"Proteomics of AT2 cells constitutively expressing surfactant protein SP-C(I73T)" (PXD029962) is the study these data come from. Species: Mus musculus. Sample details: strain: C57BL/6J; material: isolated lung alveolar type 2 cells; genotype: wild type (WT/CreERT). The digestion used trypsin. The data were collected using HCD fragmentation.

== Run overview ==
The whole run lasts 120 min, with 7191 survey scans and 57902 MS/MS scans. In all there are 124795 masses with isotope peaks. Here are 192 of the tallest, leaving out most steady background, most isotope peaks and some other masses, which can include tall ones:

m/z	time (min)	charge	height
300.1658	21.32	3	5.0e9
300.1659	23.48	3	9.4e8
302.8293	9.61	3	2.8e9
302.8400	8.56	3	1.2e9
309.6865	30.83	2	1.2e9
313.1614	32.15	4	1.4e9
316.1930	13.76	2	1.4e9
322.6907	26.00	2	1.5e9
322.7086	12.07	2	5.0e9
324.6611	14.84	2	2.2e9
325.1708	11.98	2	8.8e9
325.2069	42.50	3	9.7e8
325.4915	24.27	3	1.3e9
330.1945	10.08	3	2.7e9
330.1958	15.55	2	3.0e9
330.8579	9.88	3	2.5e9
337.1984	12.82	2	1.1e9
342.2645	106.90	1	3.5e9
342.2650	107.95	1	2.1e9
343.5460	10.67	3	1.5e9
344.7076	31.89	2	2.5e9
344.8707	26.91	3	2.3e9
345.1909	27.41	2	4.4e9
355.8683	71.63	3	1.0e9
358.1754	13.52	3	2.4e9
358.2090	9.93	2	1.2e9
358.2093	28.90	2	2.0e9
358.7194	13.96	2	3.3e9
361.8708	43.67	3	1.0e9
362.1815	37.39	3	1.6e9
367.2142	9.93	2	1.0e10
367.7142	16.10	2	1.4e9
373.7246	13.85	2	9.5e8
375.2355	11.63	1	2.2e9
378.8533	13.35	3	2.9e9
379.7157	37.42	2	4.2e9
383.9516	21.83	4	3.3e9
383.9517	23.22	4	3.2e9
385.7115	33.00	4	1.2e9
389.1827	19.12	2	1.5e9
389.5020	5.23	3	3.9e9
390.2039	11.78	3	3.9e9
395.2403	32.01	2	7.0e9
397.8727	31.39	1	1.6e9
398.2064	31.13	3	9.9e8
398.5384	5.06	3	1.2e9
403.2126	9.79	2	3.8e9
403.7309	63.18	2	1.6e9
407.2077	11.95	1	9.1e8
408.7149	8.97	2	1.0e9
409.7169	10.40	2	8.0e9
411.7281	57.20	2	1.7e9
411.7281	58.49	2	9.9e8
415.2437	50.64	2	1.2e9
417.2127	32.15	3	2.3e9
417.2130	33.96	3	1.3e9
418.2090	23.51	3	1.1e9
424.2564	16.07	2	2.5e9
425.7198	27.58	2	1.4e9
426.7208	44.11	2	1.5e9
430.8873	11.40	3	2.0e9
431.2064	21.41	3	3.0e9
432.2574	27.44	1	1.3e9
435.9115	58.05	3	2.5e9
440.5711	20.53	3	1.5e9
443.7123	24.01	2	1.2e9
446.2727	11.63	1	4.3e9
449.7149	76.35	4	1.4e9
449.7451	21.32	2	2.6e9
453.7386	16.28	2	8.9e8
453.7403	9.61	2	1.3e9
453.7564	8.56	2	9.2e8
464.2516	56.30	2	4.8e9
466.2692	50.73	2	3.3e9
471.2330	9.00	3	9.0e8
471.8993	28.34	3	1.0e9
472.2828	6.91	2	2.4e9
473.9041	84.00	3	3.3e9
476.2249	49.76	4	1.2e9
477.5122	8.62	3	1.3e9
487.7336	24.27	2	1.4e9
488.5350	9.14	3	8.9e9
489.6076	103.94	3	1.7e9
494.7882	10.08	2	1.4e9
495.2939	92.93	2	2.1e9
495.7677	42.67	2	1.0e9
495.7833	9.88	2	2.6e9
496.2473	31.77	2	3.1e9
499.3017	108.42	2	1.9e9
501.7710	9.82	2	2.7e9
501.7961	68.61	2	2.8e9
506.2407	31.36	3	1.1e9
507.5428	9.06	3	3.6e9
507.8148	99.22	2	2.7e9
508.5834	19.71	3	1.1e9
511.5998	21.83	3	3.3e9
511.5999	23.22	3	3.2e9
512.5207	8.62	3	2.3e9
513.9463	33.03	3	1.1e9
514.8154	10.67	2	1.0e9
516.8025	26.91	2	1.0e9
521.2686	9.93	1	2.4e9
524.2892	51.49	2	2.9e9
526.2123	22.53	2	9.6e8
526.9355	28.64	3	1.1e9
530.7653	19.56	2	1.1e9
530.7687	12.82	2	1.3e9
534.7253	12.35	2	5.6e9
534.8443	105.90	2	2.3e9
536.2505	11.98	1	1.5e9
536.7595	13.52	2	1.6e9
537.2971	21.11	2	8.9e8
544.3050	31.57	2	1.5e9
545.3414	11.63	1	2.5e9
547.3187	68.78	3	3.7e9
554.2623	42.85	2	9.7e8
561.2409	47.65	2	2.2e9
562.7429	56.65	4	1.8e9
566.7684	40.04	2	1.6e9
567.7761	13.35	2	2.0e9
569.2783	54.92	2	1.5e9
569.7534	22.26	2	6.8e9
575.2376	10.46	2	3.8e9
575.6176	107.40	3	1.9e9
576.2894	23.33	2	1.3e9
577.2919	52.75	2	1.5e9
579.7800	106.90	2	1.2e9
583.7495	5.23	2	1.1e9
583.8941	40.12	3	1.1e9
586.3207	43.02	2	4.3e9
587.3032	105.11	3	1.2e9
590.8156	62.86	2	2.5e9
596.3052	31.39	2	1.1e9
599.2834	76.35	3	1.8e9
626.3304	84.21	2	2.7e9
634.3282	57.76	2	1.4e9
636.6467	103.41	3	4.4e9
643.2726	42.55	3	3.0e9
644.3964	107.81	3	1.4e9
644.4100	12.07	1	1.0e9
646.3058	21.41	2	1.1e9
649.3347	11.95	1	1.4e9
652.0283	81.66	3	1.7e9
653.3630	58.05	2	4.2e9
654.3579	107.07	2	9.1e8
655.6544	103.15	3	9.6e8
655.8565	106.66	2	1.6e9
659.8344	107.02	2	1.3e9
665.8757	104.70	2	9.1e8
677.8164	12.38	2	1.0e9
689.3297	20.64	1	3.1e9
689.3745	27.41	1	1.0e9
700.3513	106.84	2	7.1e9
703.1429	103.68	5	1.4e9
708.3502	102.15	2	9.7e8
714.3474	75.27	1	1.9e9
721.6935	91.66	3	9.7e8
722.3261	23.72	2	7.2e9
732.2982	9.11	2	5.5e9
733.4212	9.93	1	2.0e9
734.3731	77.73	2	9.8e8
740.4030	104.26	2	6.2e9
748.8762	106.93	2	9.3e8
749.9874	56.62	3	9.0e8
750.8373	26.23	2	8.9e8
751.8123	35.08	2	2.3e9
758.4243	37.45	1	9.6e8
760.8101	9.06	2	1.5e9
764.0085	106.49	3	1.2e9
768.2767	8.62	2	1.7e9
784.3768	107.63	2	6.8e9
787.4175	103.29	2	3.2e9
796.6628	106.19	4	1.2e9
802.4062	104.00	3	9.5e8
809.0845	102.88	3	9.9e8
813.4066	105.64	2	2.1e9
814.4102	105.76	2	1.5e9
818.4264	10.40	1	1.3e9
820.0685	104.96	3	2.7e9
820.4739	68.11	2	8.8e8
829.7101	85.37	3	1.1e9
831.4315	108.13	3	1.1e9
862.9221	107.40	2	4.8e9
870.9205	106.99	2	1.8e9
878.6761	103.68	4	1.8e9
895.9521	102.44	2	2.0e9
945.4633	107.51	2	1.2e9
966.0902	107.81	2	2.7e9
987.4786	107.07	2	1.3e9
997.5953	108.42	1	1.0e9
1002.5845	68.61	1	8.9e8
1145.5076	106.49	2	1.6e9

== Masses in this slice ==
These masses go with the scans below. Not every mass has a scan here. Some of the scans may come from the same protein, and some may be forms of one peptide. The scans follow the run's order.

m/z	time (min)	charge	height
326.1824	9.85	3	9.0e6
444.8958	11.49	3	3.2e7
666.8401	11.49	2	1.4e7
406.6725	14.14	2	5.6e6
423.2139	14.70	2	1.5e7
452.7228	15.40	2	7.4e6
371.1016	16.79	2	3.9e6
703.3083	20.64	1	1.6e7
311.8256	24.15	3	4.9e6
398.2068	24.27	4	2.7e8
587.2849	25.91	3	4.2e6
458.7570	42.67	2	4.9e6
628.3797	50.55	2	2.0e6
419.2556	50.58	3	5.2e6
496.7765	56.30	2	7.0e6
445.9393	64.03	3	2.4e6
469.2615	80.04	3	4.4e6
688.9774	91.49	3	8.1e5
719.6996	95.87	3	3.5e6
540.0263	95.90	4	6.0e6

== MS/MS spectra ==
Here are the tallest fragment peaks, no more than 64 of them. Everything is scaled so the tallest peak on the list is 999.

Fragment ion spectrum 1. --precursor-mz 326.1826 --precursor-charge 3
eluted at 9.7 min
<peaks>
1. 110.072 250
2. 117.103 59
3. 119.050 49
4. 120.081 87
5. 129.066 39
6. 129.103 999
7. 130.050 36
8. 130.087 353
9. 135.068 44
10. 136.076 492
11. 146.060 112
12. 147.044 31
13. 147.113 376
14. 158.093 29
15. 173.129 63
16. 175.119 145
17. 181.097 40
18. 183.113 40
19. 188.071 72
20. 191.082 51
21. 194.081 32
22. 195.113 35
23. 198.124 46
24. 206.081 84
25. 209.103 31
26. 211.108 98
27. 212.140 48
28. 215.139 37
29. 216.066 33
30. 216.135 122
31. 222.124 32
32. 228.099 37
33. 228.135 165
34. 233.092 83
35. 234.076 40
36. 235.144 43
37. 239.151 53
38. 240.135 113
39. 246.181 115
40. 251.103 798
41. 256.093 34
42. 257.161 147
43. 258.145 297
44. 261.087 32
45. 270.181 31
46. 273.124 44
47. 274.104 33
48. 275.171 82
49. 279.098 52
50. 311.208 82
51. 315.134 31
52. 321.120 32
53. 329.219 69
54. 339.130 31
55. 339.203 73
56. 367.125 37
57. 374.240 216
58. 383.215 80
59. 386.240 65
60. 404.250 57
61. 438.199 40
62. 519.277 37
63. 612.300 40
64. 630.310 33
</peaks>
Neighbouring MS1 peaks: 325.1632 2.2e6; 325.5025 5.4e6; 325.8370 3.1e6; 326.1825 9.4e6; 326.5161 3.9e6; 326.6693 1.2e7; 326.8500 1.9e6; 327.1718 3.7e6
Suggested sequence: SKIEDGTVK - 0.99
What each peak is:
147.113: y1+
246.181: y2+
404.250: y4+
519.277: y5+
216.135: b2+
329.219: b3+
630.310: b6+
129.103: y1-H2O+
130.087: y1-NH3+
386.240: y4-H2O+
198.124: b2-H2O+
311.208: b3-H2O+
612.300: b6-H2O+

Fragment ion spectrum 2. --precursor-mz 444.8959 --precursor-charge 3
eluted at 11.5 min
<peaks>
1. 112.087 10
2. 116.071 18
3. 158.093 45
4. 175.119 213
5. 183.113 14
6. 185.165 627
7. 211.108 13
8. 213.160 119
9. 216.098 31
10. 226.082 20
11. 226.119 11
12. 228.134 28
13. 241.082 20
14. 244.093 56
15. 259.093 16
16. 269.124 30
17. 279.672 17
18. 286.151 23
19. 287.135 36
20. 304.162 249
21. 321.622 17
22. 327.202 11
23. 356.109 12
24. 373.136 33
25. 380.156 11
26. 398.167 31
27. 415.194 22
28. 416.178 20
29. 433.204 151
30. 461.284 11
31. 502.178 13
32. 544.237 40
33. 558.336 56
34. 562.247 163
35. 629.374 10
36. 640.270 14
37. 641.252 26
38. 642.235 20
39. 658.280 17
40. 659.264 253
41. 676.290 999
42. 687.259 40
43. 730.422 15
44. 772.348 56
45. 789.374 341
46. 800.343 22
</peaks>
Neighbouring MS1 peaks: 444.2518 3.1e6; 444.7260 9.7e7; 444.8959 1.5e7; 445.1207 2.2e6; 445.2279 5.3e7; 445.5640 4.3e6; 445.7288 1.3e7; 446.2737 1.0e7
Suggested sequence: GASQAGMTAPGTKR - 0.90
What each peak is:
175.119: y1+
461.284: y4+
558.336: y5+
279.672: y5++
629.374: y6+
730.422: y7+
216.098: b3+
415.194: b5+
158.093: y1-NH3+
398.167: b5-NH3+
112.087: imm R-NH3
Further peaks fit a co-eluting peptide: VLNEEER/2 at m/z 444.73, with b2+ 213.160, y2+ 304.162, b3+ 327.202, y3+ 433.204, y4+ 562.247, y5+ 676.290, y6+ 789.374

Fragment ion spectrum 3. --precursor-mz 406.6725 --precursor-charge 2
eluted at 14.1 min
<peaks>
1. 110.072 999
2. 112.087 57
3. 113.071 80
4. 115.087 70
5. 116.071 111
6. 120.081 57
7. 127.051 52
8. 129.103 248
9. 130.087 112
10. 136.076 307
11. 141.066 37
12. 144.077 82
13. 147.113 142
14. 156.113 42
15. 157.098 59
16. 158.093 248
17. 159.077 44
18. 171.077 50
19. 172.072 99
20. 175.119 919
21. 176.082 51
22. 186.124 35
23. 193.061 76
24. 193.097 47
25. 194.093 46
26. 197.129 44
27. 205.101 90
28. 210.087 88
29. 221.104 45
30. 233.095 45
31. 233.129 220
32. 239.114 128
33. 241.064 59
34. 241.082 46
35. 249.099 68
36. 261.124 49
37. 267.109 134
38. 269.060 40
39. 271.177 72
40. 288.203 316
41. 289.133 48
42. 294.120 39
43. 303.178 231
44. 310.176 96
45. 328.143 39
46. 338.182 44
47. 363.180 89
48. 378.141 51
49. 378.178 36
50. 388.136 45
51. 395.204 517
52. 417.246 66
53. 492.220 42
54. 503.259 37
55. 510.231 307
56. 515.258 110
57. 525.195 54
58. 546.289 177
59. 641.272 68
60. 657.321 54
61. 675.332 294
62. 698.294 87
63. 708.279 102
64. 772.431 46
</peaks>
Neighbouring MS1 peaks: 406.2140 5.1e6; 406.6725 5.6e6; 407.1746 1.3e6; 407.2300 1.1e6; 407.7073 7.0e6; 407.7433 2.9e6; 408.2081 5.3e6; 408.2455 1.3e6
Suggested sequence: NGMDGYR - 0.99
What each peak is:
175.119: y1+
338.182: y2+
395.204: y3+
510.231: y4+
641.272: y5+
698.294: y6+
172.072: b2+
158.093: y1-NH3+
378.178: y3-NH3+
492.220: y4-H2O+
144.077: a2+
112.087: imm R-NH3
136.076: imm Y

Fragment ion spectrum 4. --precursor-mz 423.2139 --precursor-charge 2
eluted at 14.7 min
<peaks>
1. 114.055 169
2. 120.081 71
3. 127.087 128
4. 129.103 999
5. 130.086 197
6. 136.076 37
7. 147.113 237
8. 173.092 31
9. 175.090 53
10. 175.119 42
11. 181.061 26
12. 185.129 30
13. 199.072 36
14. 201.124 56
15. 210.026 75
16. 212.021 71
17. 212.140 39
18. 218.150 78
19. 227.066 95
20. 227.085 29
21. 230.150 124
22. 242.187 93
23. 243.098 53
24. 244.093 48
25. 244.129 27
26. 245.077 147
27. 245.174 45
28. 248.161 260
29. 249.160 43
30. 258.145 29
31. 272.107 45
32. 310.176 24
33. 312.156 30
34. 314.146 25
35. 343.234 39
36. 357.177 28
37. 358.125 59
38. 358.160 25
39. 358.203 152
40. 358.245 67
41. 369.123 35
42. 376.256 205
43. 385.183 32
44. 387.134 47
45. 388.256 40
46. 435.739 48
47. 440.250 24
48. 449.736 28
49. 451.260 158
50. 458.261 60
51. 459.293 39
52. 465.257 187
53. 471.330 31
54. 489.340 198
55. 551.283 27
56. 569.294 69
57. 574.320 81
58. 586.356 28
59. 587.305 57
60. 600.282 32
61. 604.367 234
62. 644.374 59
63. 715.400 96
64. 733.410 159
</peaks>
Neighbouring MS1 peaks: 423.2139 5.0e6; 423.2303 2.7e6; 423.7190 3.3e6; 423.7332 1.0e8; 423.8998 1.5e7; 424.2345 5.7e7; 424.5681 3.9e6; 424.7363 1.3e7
Suggested sequence: C[Pyro-carbamidomethyl]KDAGLAK - 0.75
What each peak is:
147.113: y1+
218.150: y2+
388.256: y4+
459.293: y5+
230.150: y5++
574.320: y6+
272.107: b2+
387.134: b3+
129.103: y1-H2O+
130.086: y1-NH3+
201.124: y2-NH3+
369.123: b3-H2O+

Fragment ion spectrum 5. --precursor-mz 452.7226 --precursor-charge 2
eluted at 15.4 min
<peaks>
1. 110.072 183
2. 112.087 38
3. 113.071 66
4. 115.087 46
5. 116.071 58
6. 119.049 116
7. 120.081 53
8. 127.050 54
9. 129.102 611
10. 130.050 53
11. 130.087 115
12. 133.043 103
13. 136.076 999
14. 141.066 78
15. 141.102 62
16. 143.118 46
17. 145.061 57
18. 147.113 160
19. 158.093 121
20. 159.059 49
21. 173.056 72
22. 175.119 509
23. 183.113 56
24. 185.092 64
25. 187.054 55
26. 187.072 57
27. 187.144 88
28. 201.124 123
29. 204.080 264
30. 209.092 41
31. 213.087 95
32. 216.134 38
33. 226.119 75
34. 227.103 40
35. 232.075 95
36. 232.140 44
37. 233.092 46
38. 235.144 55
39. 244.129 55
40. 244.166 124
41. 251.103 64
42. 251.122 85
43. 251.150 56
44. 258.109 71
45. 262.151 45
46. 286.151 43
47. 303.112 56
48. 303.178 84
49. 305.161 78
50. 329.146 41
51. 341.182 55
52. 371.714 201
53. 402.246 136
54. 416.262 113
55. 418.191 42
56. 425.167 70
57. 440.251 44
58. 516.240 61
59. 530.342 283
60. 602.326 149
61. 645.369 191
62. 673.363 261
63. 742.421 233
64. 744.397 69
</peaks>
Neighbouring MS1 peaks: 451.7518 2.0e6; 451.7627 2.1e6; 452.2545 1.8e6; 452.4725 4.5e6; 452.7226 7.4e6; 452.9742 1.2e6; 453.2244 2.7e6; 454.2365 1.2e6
Suggested sequence: C[Carbamidomethyl]AAGEALGR - 0.98
What each peak is:
175.119: y1+
232.140: y2+
416.262: y4+
602.326: y6+
673.363: y7+
744.397: y8+
232.075: b2+
303.112: b3+
158.093: y1-NH3+
133.043: a1+
204.080: a2+
258.109: int. AGE
329.146: int. AAGE
112.087: imm R-NH3

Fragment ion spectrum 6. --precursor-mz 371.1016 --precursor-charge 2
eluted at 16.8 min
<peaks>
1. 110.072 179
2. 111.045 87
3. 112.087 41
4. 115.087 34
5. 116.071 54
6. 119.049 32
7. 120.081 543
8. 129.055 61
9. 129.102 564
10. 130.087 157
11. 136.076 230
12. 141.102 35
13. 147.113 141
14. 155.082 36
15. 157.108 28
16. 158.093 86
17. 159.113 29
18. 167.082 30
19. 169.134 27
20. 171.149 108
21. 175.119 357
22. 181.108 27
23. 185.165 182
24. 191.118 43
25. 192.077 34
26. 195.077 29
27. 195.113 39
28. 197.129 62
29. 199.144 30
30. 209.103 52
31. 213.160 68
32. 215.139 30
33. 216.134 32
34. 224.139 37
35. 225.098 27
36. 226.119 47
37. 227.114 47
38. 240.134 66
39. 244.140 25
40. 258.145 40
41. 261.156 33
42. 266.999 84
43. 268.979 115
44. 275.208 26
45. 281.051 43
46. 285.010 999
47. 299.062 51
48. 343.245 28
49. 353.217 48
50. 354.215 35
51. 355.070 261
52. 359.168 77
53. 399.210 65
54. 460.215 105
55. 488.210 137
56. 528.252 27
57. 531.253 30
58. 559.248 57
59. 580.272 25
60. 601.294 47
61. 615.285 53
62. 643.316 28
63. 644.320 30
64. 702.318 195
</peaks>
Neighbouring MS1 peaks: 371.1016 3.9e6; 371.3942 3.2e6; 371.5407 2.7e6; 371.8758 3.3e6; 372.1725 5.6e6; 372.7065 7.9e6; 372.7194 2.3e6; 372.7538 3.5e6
Suggested sequence: unassigned

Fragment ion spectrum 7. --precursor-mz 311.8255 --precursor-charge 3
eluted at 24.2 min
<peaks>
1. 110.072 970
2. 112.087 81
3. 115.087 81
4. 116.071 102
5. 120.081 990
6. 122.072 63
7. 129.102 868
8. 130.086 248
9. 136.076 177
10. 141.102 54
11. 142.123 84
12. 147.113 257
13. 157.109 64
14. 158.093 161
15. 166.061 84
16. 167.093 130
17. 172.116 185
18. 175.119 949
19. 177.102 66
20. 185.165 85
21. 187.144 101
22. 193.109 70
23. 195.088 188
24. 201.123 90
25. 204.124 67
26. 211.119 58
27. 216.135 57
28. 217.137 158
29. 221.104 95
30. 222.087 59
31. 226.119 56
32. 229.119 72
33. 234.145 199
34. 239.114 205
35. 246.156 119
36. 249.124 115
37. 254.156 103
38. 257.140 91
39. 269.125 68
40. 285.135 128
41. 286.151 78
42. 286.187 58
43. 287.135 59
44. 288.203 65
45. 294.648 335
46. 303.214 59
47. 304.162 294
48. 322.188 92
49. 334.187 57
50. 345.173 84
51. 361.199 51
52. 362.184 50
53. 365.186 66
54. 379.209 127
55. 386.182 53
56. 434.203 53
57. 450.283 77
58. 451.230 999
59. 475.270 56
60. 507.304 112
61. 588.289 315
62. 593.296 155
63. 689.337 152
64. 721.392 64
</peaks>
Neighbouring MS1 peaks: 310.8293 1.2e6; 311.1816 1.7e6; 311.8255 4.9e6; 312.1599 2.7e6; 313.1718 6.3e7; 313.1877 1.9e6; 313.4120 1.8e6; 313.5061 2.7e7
Suggested sequence: MITHFER - 0.99
What each peak is:
175.119: y1+
304.162: y2+
451.230: y3+
226.119: y3++
588.289: y4+
294.648: y4++
689.337: y5+
345.173: y5++
157.109: y1-H2O+
158.093: y1-NH3+
286.151: y2-H2O+
287.135: y2-NH3+
434.203: y3-NH3+
217.137: a2+
211.119: int. TH-CO
221.104: int. TH-H2O
239.114: int. TH
257.140: int. HF-CO
285.135: int. HF
386.182: int. THF
110.072: imm H
112.087: imm R-NH3
120.081: imm F

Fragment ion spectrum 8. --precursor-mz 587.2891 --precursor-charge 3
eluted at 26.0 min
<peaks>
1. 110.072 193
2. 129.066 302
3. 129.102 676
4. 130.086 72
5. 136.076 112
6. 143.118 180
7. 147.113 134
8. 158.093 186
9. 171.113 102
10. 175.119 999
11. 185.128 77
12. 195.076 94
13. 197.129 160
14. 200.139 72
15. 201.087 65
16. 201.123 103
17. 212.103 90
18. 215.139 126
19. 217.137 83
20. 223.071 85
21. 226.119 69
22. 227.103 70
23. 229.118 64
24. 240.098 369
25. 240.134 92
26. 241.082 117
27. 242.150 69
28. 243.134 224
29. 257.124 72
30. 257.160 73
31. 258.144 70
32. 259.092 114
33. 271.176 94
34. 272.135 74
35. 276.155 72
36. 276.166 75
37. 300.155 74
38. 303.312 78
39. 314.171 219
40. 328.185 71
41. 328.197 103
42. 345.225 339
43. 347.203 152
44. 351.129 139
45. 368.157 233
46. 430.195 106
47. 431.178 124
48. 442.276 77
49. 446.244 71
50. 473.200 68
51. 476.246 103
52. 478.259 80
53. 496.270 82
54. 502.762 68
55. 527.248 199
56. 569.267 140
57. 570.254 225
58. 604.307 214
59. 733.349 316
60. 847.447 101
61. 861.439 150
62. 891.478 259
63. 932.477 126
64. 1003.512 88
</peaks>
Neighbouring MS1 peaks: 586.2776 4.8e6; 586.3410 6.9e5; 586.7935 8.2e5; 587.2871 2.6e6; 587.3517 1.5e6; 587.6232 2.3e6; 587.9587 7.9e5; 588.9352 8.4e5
Suggested sequence: EQQLEEAAKEQEATR - 0.99
What each peak is:
175.119: y1+
276.166: y2+
347.203: y3+
476.246: y4+
604.307: y5+
733.349: y6+
861.439: y7+
932.477: y8+
1003.512: y9+
158.093: y1-NH3+
240.098: b2-H2O+
241.082: b2-NH3+
368.157: b3-H2O+
271.176: int. AAK
430.195: int. QEAT

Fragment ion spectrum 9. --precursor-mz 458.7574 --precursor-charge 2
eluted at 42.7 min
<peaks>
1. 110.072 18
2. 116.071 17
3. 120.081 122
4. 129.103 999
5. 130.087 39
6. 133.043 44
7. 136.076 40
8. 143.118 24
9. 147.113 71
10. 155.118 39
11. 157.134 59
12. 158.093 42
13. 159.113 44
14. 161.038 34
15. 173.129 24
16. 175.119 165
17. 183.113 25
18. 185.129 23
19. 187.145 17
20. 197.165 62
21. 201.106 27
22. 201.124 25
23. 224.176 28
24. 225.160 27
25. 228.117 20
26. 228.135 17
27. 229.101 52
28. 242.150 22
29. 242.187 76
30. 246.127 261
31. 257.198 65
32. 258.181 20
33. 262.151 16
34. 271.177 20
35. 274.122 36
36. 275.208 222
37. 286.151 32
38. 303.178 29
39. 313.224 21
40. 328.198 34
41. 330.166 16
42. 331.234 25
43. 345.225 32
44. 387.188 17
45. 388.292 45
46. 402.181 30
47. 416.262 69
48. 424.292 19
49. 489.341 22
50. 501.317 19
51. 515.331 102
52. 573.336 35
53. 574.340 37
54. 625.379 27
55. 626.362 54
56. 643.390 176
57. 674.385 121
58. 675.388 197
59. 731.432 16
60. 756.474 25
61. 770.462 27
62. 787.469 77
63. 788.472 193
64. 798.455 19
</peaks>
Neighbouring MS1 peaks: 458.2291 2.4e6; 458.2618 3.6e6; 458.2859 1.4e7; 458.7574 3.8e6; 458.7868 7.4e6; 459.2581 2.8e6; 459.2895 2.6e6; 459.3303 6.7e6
Suggested sequence: C[Carbamidomethyl]LQVLQR - 0.99
What each peak is:
175.119: y1+
303.178: y2+
416.262: y3+
515.331: y4+
643.390: y5+
756.474: y6+
274.122: b2+
402.181: b3+
158.093: y1-NH3+
286.151: y2-NH3+
626.362: y5-NH3+
133.043: a1+
246.127: a2+

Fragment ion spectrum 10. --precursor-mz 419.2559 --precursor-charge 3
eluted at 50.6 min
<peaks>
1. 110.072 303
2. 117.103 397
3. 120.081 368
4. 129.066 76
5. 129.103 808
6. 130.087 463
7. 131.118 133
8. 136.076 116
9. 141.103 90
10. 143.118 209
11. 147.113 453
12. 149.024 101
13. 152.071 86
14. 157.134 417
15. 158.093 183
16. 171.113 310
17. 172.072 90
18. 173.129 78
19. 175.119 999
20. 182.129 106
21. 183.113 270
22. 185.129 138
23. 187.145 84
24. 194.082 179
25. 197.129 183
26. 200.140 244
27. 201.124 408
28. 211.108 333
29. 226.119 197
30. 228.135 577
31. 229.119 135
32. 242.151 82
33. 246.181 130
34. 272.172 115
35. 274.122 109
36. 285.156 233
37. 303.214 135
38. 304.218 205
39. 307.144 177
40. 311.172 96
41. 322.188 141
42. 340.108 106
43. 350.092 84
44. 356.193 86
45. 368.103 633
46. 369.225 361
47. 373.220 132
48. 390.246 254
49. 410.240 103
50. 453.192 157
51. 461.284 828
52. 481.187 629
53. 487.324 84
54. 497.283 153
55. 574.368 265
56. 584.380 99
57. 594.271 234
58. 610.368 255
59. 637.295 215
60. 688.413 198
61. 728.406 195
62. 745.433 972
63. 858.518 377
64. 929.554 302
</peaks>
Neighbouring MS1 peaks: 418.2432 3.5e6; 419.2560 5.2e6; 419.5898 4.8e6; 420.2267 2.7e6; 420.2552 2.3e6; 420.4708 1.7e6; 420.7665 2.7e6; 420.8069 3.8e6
Suggested sequence: VQVALGNIASKR - 0.99
What each peak is:
175.119: y1+
303.214: y2+
390.246: y3+
461.284: y4+
574.368: y5+
688.413: y6+
745.433: y7+
373.220: y7++
858.518: y8+
929.554: y9+
228.135: b2+
158.093: y1-NH3+
728.406: y7-NH3+
211.108: b2-NH3+
200.140: a2+
242.151: int. ALG
285.156: int. LGN
356.193: int. ALGN

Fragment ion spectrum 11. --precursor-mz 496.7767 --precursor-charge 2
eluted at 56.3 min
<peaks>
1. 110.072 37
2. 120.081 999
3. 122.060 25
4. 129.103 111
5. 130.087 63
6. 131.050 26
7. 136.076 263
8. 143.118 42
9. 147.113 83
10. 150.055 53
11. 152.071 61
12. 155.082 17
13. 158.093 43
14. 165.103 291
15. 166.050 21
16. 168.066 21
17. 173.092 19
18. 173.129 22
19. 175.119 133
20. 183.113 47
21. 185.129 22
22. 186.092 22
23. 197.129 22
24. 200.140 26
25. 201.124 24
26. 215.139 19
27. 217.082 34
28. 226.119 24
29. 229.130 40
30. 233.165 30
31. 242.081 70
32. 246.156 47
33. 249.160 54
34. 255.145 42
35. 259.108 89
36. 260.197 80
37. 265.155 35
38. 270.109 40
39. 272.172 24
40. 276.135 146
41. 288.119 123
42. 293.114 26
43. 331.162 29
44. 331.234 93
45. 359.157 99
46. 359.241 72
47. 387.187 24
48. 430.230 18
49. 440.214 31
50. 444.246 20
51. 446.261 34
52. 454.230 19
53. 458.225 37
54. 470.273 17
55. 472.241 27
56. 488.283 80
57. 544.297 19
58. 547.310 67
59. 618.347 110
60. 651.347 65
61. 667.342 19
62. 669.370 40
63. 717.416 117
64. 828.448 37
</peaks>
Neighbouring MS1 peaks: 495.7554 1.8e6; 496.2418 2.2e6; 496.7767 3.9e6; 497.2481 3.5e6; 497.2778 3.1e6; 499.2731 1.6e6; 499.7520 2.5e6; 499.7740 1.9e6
Suggested sequence: FQVATDALK - 0.99
What each peak is:
147.113: y1+
260.197: y2+
331.234: y3+
446.261: y4+
547.310: y5+
618.347: y6+
717.416: y7+
276.135: b2+
129.103: y1-H2O+
130.087: y1-NH3+
265.155: y5-H2O++
828.448: y8-NH3+
259.108: b2-NH3+
155.082: int. AT-H2O
173.092: int. AT
185.129: int. AL
217.082: int. TD
270.109: int. ATD-H2O
288.119: int. ATD
359.157: int. ATDA
387.187: int. VATD
120.081: imm F

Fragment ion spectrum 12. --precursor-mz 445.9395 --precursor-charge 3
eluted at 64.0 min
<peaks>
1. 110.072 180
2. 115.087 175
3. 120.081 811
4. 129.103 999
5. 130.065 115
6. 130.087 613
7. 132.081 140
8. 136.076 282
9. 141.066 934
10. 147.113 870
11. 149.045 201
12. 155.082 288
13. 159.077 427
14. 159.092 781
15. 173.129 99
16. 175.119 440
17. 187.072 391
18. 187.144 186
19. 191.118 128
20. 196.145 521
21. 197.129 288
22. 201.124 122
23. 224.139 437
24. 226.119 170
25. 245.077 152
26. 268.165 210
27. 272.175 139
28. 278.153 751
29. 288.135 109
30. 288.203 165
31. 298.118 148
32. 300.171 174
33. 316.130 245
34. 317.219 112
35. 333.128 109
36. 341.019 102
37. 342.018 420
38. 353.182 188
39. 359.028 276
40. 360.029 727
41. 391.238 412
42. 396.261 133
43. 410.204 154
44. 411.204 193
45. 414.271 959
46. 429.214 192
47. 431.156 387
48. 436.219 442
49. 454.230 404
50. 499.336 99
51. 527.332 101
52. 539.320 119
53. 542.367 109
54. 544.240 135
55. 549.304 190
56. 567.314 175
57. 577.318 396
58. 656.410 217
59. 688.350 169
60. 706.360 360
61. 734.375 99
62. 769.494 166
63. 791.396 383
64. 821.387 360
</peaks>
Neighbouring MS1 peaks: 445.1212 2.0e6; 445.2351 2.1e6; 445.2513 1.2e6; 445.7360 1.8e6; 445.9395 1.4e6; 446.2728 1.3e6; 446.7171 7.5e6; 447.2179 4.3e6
Suggested sequence: QLET[Dehydrated]ILNKPGLK - 0.50; alternatively QLE[Dehydrated]TILNKPGLK - 0.35
What each peak is, assuming the first:
147.113: y1+
317.219: y3+
414.271: y4+
542.367: y5+
656.410: y6+
769.494: y7+
454.230: b4+
567.314: b5+
129.103: y1-H2O+
130.087: y1-NH3+
396.261: y4-H2O+
539.320: y10-NH3++
224.139: b2-H2O+
353.182: b3-H2O+
436.219: b4-H2O+
549.304: b5-H2O+
268.165: int. PGL

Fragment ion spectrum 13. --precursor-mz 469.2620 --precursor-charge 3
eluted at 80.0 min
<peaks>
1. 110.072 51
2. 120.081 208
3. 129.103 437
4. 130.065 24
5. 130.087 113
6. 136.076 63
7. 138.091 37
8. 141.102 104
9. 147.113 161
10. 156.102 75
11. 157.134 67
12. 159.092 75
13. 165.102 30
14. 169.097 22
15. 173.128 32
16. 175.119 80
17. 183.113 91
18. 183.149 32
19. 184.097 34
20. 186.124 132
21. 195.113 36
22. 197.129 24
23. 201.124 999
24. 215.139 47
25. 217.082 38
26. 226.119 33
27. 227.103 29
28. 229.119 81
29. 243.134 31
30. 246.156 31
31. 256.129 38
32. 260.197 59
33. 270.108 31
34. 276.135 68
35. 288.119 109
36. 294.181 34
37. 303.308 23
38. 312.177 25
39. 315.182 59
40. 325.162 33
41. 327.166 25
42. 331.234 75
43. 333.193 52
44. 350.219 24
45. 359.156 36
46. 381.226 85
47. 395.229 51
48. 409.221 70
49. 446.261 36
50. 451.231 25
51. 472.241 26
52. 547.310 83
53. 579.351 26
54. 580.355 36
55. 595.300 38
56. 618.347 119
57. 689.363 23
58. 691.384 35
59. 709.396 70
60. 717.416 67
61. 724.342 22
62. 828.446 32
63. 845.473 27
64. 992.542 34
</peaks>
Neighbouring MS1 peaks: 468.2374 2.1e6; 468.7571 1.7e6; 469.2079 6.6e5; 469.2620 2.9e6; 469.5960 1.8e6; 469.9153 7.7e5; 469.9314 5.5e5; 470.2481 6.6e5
Compared with scan 11, this peptide measures about 413.23 Da heavier. Shared peaks include scan 11's y1+, y2+, y3+, y4+, y5+, y6+ and y7+. Shifted by that mass: scan 11's b2+ to 689.363 (b6+ here).
Suggested sequence: DLGKFQVATDALK - 0.99
What each peak is:
147.113: y1+
260.197: y2+
331.234: y3+
446.261: y4+
547.310: y5+
618.347: y6+
717.416: y7+
845.473: y8+
992.542: y9+
229.119: b2+
689.363: b6+
129.103: y1-H2O+
130.087: y1-NH3+
828.446: y8-NH3+
201.124: a2+
186.124: int. GK
217.082: int. TD
270.108: int. ATD-H2O
276.135: int. FQ
288.119: int. ATD
333.193: int. GKF
359.156: int. ATDA
120.081: imm F

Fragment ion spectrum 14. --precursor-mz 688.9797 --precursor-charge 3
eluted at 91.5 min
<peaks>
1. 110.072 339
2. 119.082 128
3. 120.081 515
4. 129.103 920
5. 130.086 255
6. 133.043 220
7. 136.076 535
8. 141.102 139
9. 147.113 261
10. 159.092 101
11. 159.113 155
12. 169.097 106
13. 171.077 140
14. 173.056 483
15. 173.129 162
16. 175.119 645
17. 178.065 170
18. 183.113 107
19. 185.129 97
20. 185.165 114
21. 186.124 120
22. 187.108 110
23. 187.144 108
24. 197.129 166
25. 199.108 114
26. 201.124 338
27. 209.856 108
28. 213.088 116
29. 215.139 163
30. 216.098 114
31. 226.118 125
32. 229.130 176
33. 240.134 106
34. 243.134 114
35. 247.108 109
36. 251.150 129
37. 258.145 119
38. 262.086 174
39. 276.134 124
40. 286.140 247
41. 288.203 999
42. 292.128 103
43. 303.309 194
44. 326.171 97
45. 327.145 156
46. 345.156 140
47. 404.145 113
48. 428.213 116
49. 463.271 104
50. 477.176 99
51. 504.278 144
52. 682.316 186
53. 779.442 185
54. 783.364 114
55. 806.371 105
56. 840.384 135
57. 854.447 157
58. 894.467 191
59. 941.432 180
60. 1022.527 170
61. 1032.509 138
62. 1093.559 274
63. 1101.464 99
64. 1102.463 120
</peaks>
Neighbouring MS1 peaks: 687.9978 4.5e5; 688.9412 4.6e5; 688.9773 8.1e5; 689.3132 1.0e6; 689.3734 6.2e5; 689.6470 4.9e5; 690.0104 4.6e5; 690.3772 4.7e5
Suggested sequence: TC[Carbamidomethyl]TNFQVLC[Carbamidomethyl]TGTSGFSER - 0.90
What each peak is:
175.119: y1+
682.316: y6+
783.364: y7+
840.384: y8+
941.432: y9+
1101.464: y10+
262.086: b2+
477.176: b4+
120.081: imm F
133.043: imm C(cam)
1102.463: y10+ M+1

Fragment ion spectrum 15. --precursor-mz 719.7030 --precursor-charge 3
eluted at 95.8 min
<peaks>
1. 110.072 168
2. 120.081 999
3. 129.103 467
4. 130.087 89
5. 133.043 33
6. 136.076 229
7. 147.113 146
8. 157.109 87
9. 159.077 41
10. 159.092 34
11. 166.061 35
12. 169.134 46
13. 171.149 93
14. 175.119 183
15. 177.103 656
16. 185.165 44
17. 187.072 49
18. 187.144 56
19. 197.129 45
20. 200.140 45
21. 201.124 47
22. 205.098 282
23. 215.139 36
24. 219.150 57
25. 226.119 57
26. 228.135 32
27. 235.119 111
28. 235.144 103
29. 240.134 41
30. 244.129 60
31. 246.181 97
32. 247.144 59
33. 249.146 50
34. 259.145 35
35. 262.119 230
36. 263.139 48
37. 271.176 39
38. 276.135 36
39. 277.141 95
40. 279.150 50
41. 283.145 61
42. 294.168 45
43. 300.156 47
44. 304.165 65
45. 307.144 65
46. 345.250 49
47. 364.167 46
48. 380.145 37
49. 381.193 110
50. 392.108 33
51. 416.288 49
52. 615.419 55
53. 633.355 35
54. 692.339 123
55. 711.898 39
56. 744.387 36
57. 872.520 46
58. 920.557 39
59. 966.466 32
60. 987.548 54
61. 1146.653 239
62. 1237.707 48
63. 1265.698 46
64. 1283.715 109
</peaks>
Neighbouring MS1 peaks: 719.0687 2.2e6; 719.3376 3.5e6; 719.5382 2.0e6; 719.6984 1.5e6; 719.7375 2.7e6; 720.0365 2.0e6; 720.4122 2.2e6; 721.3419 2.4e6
Suggested sequence: GFGFVYFQSHDAADKAAVVK - 0.90
What each peak is:
147.113: y1+
246.181: y2+
345.250: y3+
416.288: y4+
615.419: y6+
872.520: y9+
987.548: y10+
205.098: b2+
262.119: b3+
129.103: y1-H2O+
130.087: y1-NH3+
177.103: a2+
159.077: int. DA-CO
187.072: int. DA
200.140: int. KA
219.150: int. FV-CO
235.144: int. VY-CO
244.129: int. DK
247.144: int. FV
263.139: int. VY
271.176: int. KAA
276.135: int. FQ
304.165: int. GFV
110.072: imm H
120.081: imm F
136.076: imm Y

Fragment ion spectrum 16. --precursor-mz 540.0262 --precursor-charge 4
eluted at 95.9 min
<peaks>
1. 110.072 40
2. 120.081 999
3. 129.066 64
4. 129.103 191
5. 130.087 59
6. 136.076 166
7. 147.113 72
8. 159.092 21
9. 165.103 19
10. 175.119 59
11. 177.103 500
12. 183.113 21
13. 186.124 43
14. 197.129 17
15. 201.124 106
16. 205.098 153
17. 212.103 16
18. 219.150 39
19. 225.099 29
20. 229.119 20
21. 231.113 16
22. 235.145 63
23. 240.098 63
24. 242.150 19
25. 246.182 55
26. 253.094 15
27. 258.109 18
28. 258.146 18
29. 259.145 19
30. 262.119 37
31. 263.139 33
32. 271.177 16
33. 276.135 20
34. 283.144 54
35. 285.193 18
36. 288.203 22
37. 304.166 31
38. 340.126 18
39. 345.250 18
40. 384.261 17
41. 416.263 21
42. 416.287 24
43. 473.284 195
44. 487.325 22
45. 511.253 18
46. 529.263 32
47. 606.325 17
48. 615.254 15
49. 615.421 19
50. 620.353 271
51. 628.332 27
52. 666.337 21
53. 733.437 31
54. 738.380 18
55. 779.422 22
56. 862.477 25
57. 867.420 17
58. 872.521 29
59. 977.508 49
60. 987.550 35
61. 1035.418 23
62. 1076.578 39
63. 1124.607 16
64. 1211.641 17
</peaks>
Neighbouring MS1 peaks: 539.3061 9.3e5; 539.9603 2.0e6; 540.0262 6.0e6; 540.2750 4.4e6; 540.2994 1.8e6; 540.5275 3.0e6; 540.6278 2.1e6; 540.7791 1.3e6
The same neutral mass as scan 15, in a different charge state and at about the same time. Recurring here: that scan's b3+, y1+, y2+, y3+, y4+, y6+, y9+ and y10+.
Suggested sequence: GFGFVYFQSHDAADKAAVVK - 0.99
What each peak is:
147.113: y1+
246.182: y2+
345.250: y3+
416.287: y4+
487.325: y5+
615.421: y6+
872.521: y9+
987.550: y10+
1124.607: y11+
1211.641: y12+
606.325: y12++
205.098: b2+
262.119: b3+
129.103: y1-H2O+
130.087: y1-NH3+
177.103: a2+
225.099: int. SH
235.145: int. VY-CO
242.150: int. AAV
253.094: int. HD
258.109: int. DAA
263.139: int. VY
271.177: int. KAA
276.135: int. FQ
304.166: int. GFV
340.126: int. SHD
110.072: imm H
120.081: imm F
136.076: imm Y

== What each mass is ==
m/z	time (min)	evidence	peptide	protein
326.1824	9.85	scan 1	SKIEDGTVK	Akr1c14
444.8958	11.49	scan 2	GASQAGMTAPGTKR	Cnn1
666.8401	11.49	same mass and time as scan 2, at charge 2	GASQAGMTAPGTKR	Cnn1
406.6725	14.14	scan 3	NGMDGYR	Lyz1
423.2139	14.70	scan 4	C[Pyro-carbamidomethyl]KDAGLAK (uncertain)	Akr1c14 (or a close relative), if the peptide is right
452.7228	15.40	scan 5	C[Carbamidomethyl]AAGEALGR	Heatr5b
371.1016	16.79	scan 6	unassigned	-
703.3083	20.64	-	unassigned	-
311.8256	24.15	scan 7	MITHFER	Tmem87a
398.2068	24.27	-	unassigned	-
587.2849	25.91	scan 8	EQQLEEAAKEQEATR	Numa1
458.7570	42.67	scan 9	C[Carbamidomethyl]LQVLQR	Tpk1
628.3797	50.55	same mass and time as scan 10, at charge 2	VQVALGNIASKR	Dctn3
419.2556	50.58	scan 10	VQVALGNIASKR	Dctn3
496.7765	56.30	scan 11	FQVATDALK	Numa1
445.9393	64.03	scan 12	QLET[Dehydrated]ILNKPGLK (site uncertain)	Akr1c14
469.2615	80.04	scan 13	DLGKFQVATDALK	Numa1
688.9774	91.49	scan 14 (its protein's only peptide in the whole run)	TC[Carbamidomethyl]TNFQVLC[Carbamidomethyl]TGTSGFSER	Ppil6 (rests on one peptide)
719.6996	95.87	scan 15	GFGFVYFQSHDAADKAAVVK	Hnrnpa0
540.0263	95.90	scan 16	GFGFVYFQSHDAADKAAVVK	Hnrnpa0

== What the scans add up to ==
- Scans 1 and 12: 2 peptides of 3-alpha-hydroxysteroid dehydrogenase type 1 (Akr1c14, Q91WT7). These scans cover residues 67-75 and 172-183 of its 323 residues. Scan 4 may belong here too.
- Scans 8, 11 and 13: 3 peptides of Nuclear mitotic apparatus protein 1 (Numa1, E9Q7G0). These scans cover residues 558-572 and 1678-1690 of its 2094 residues.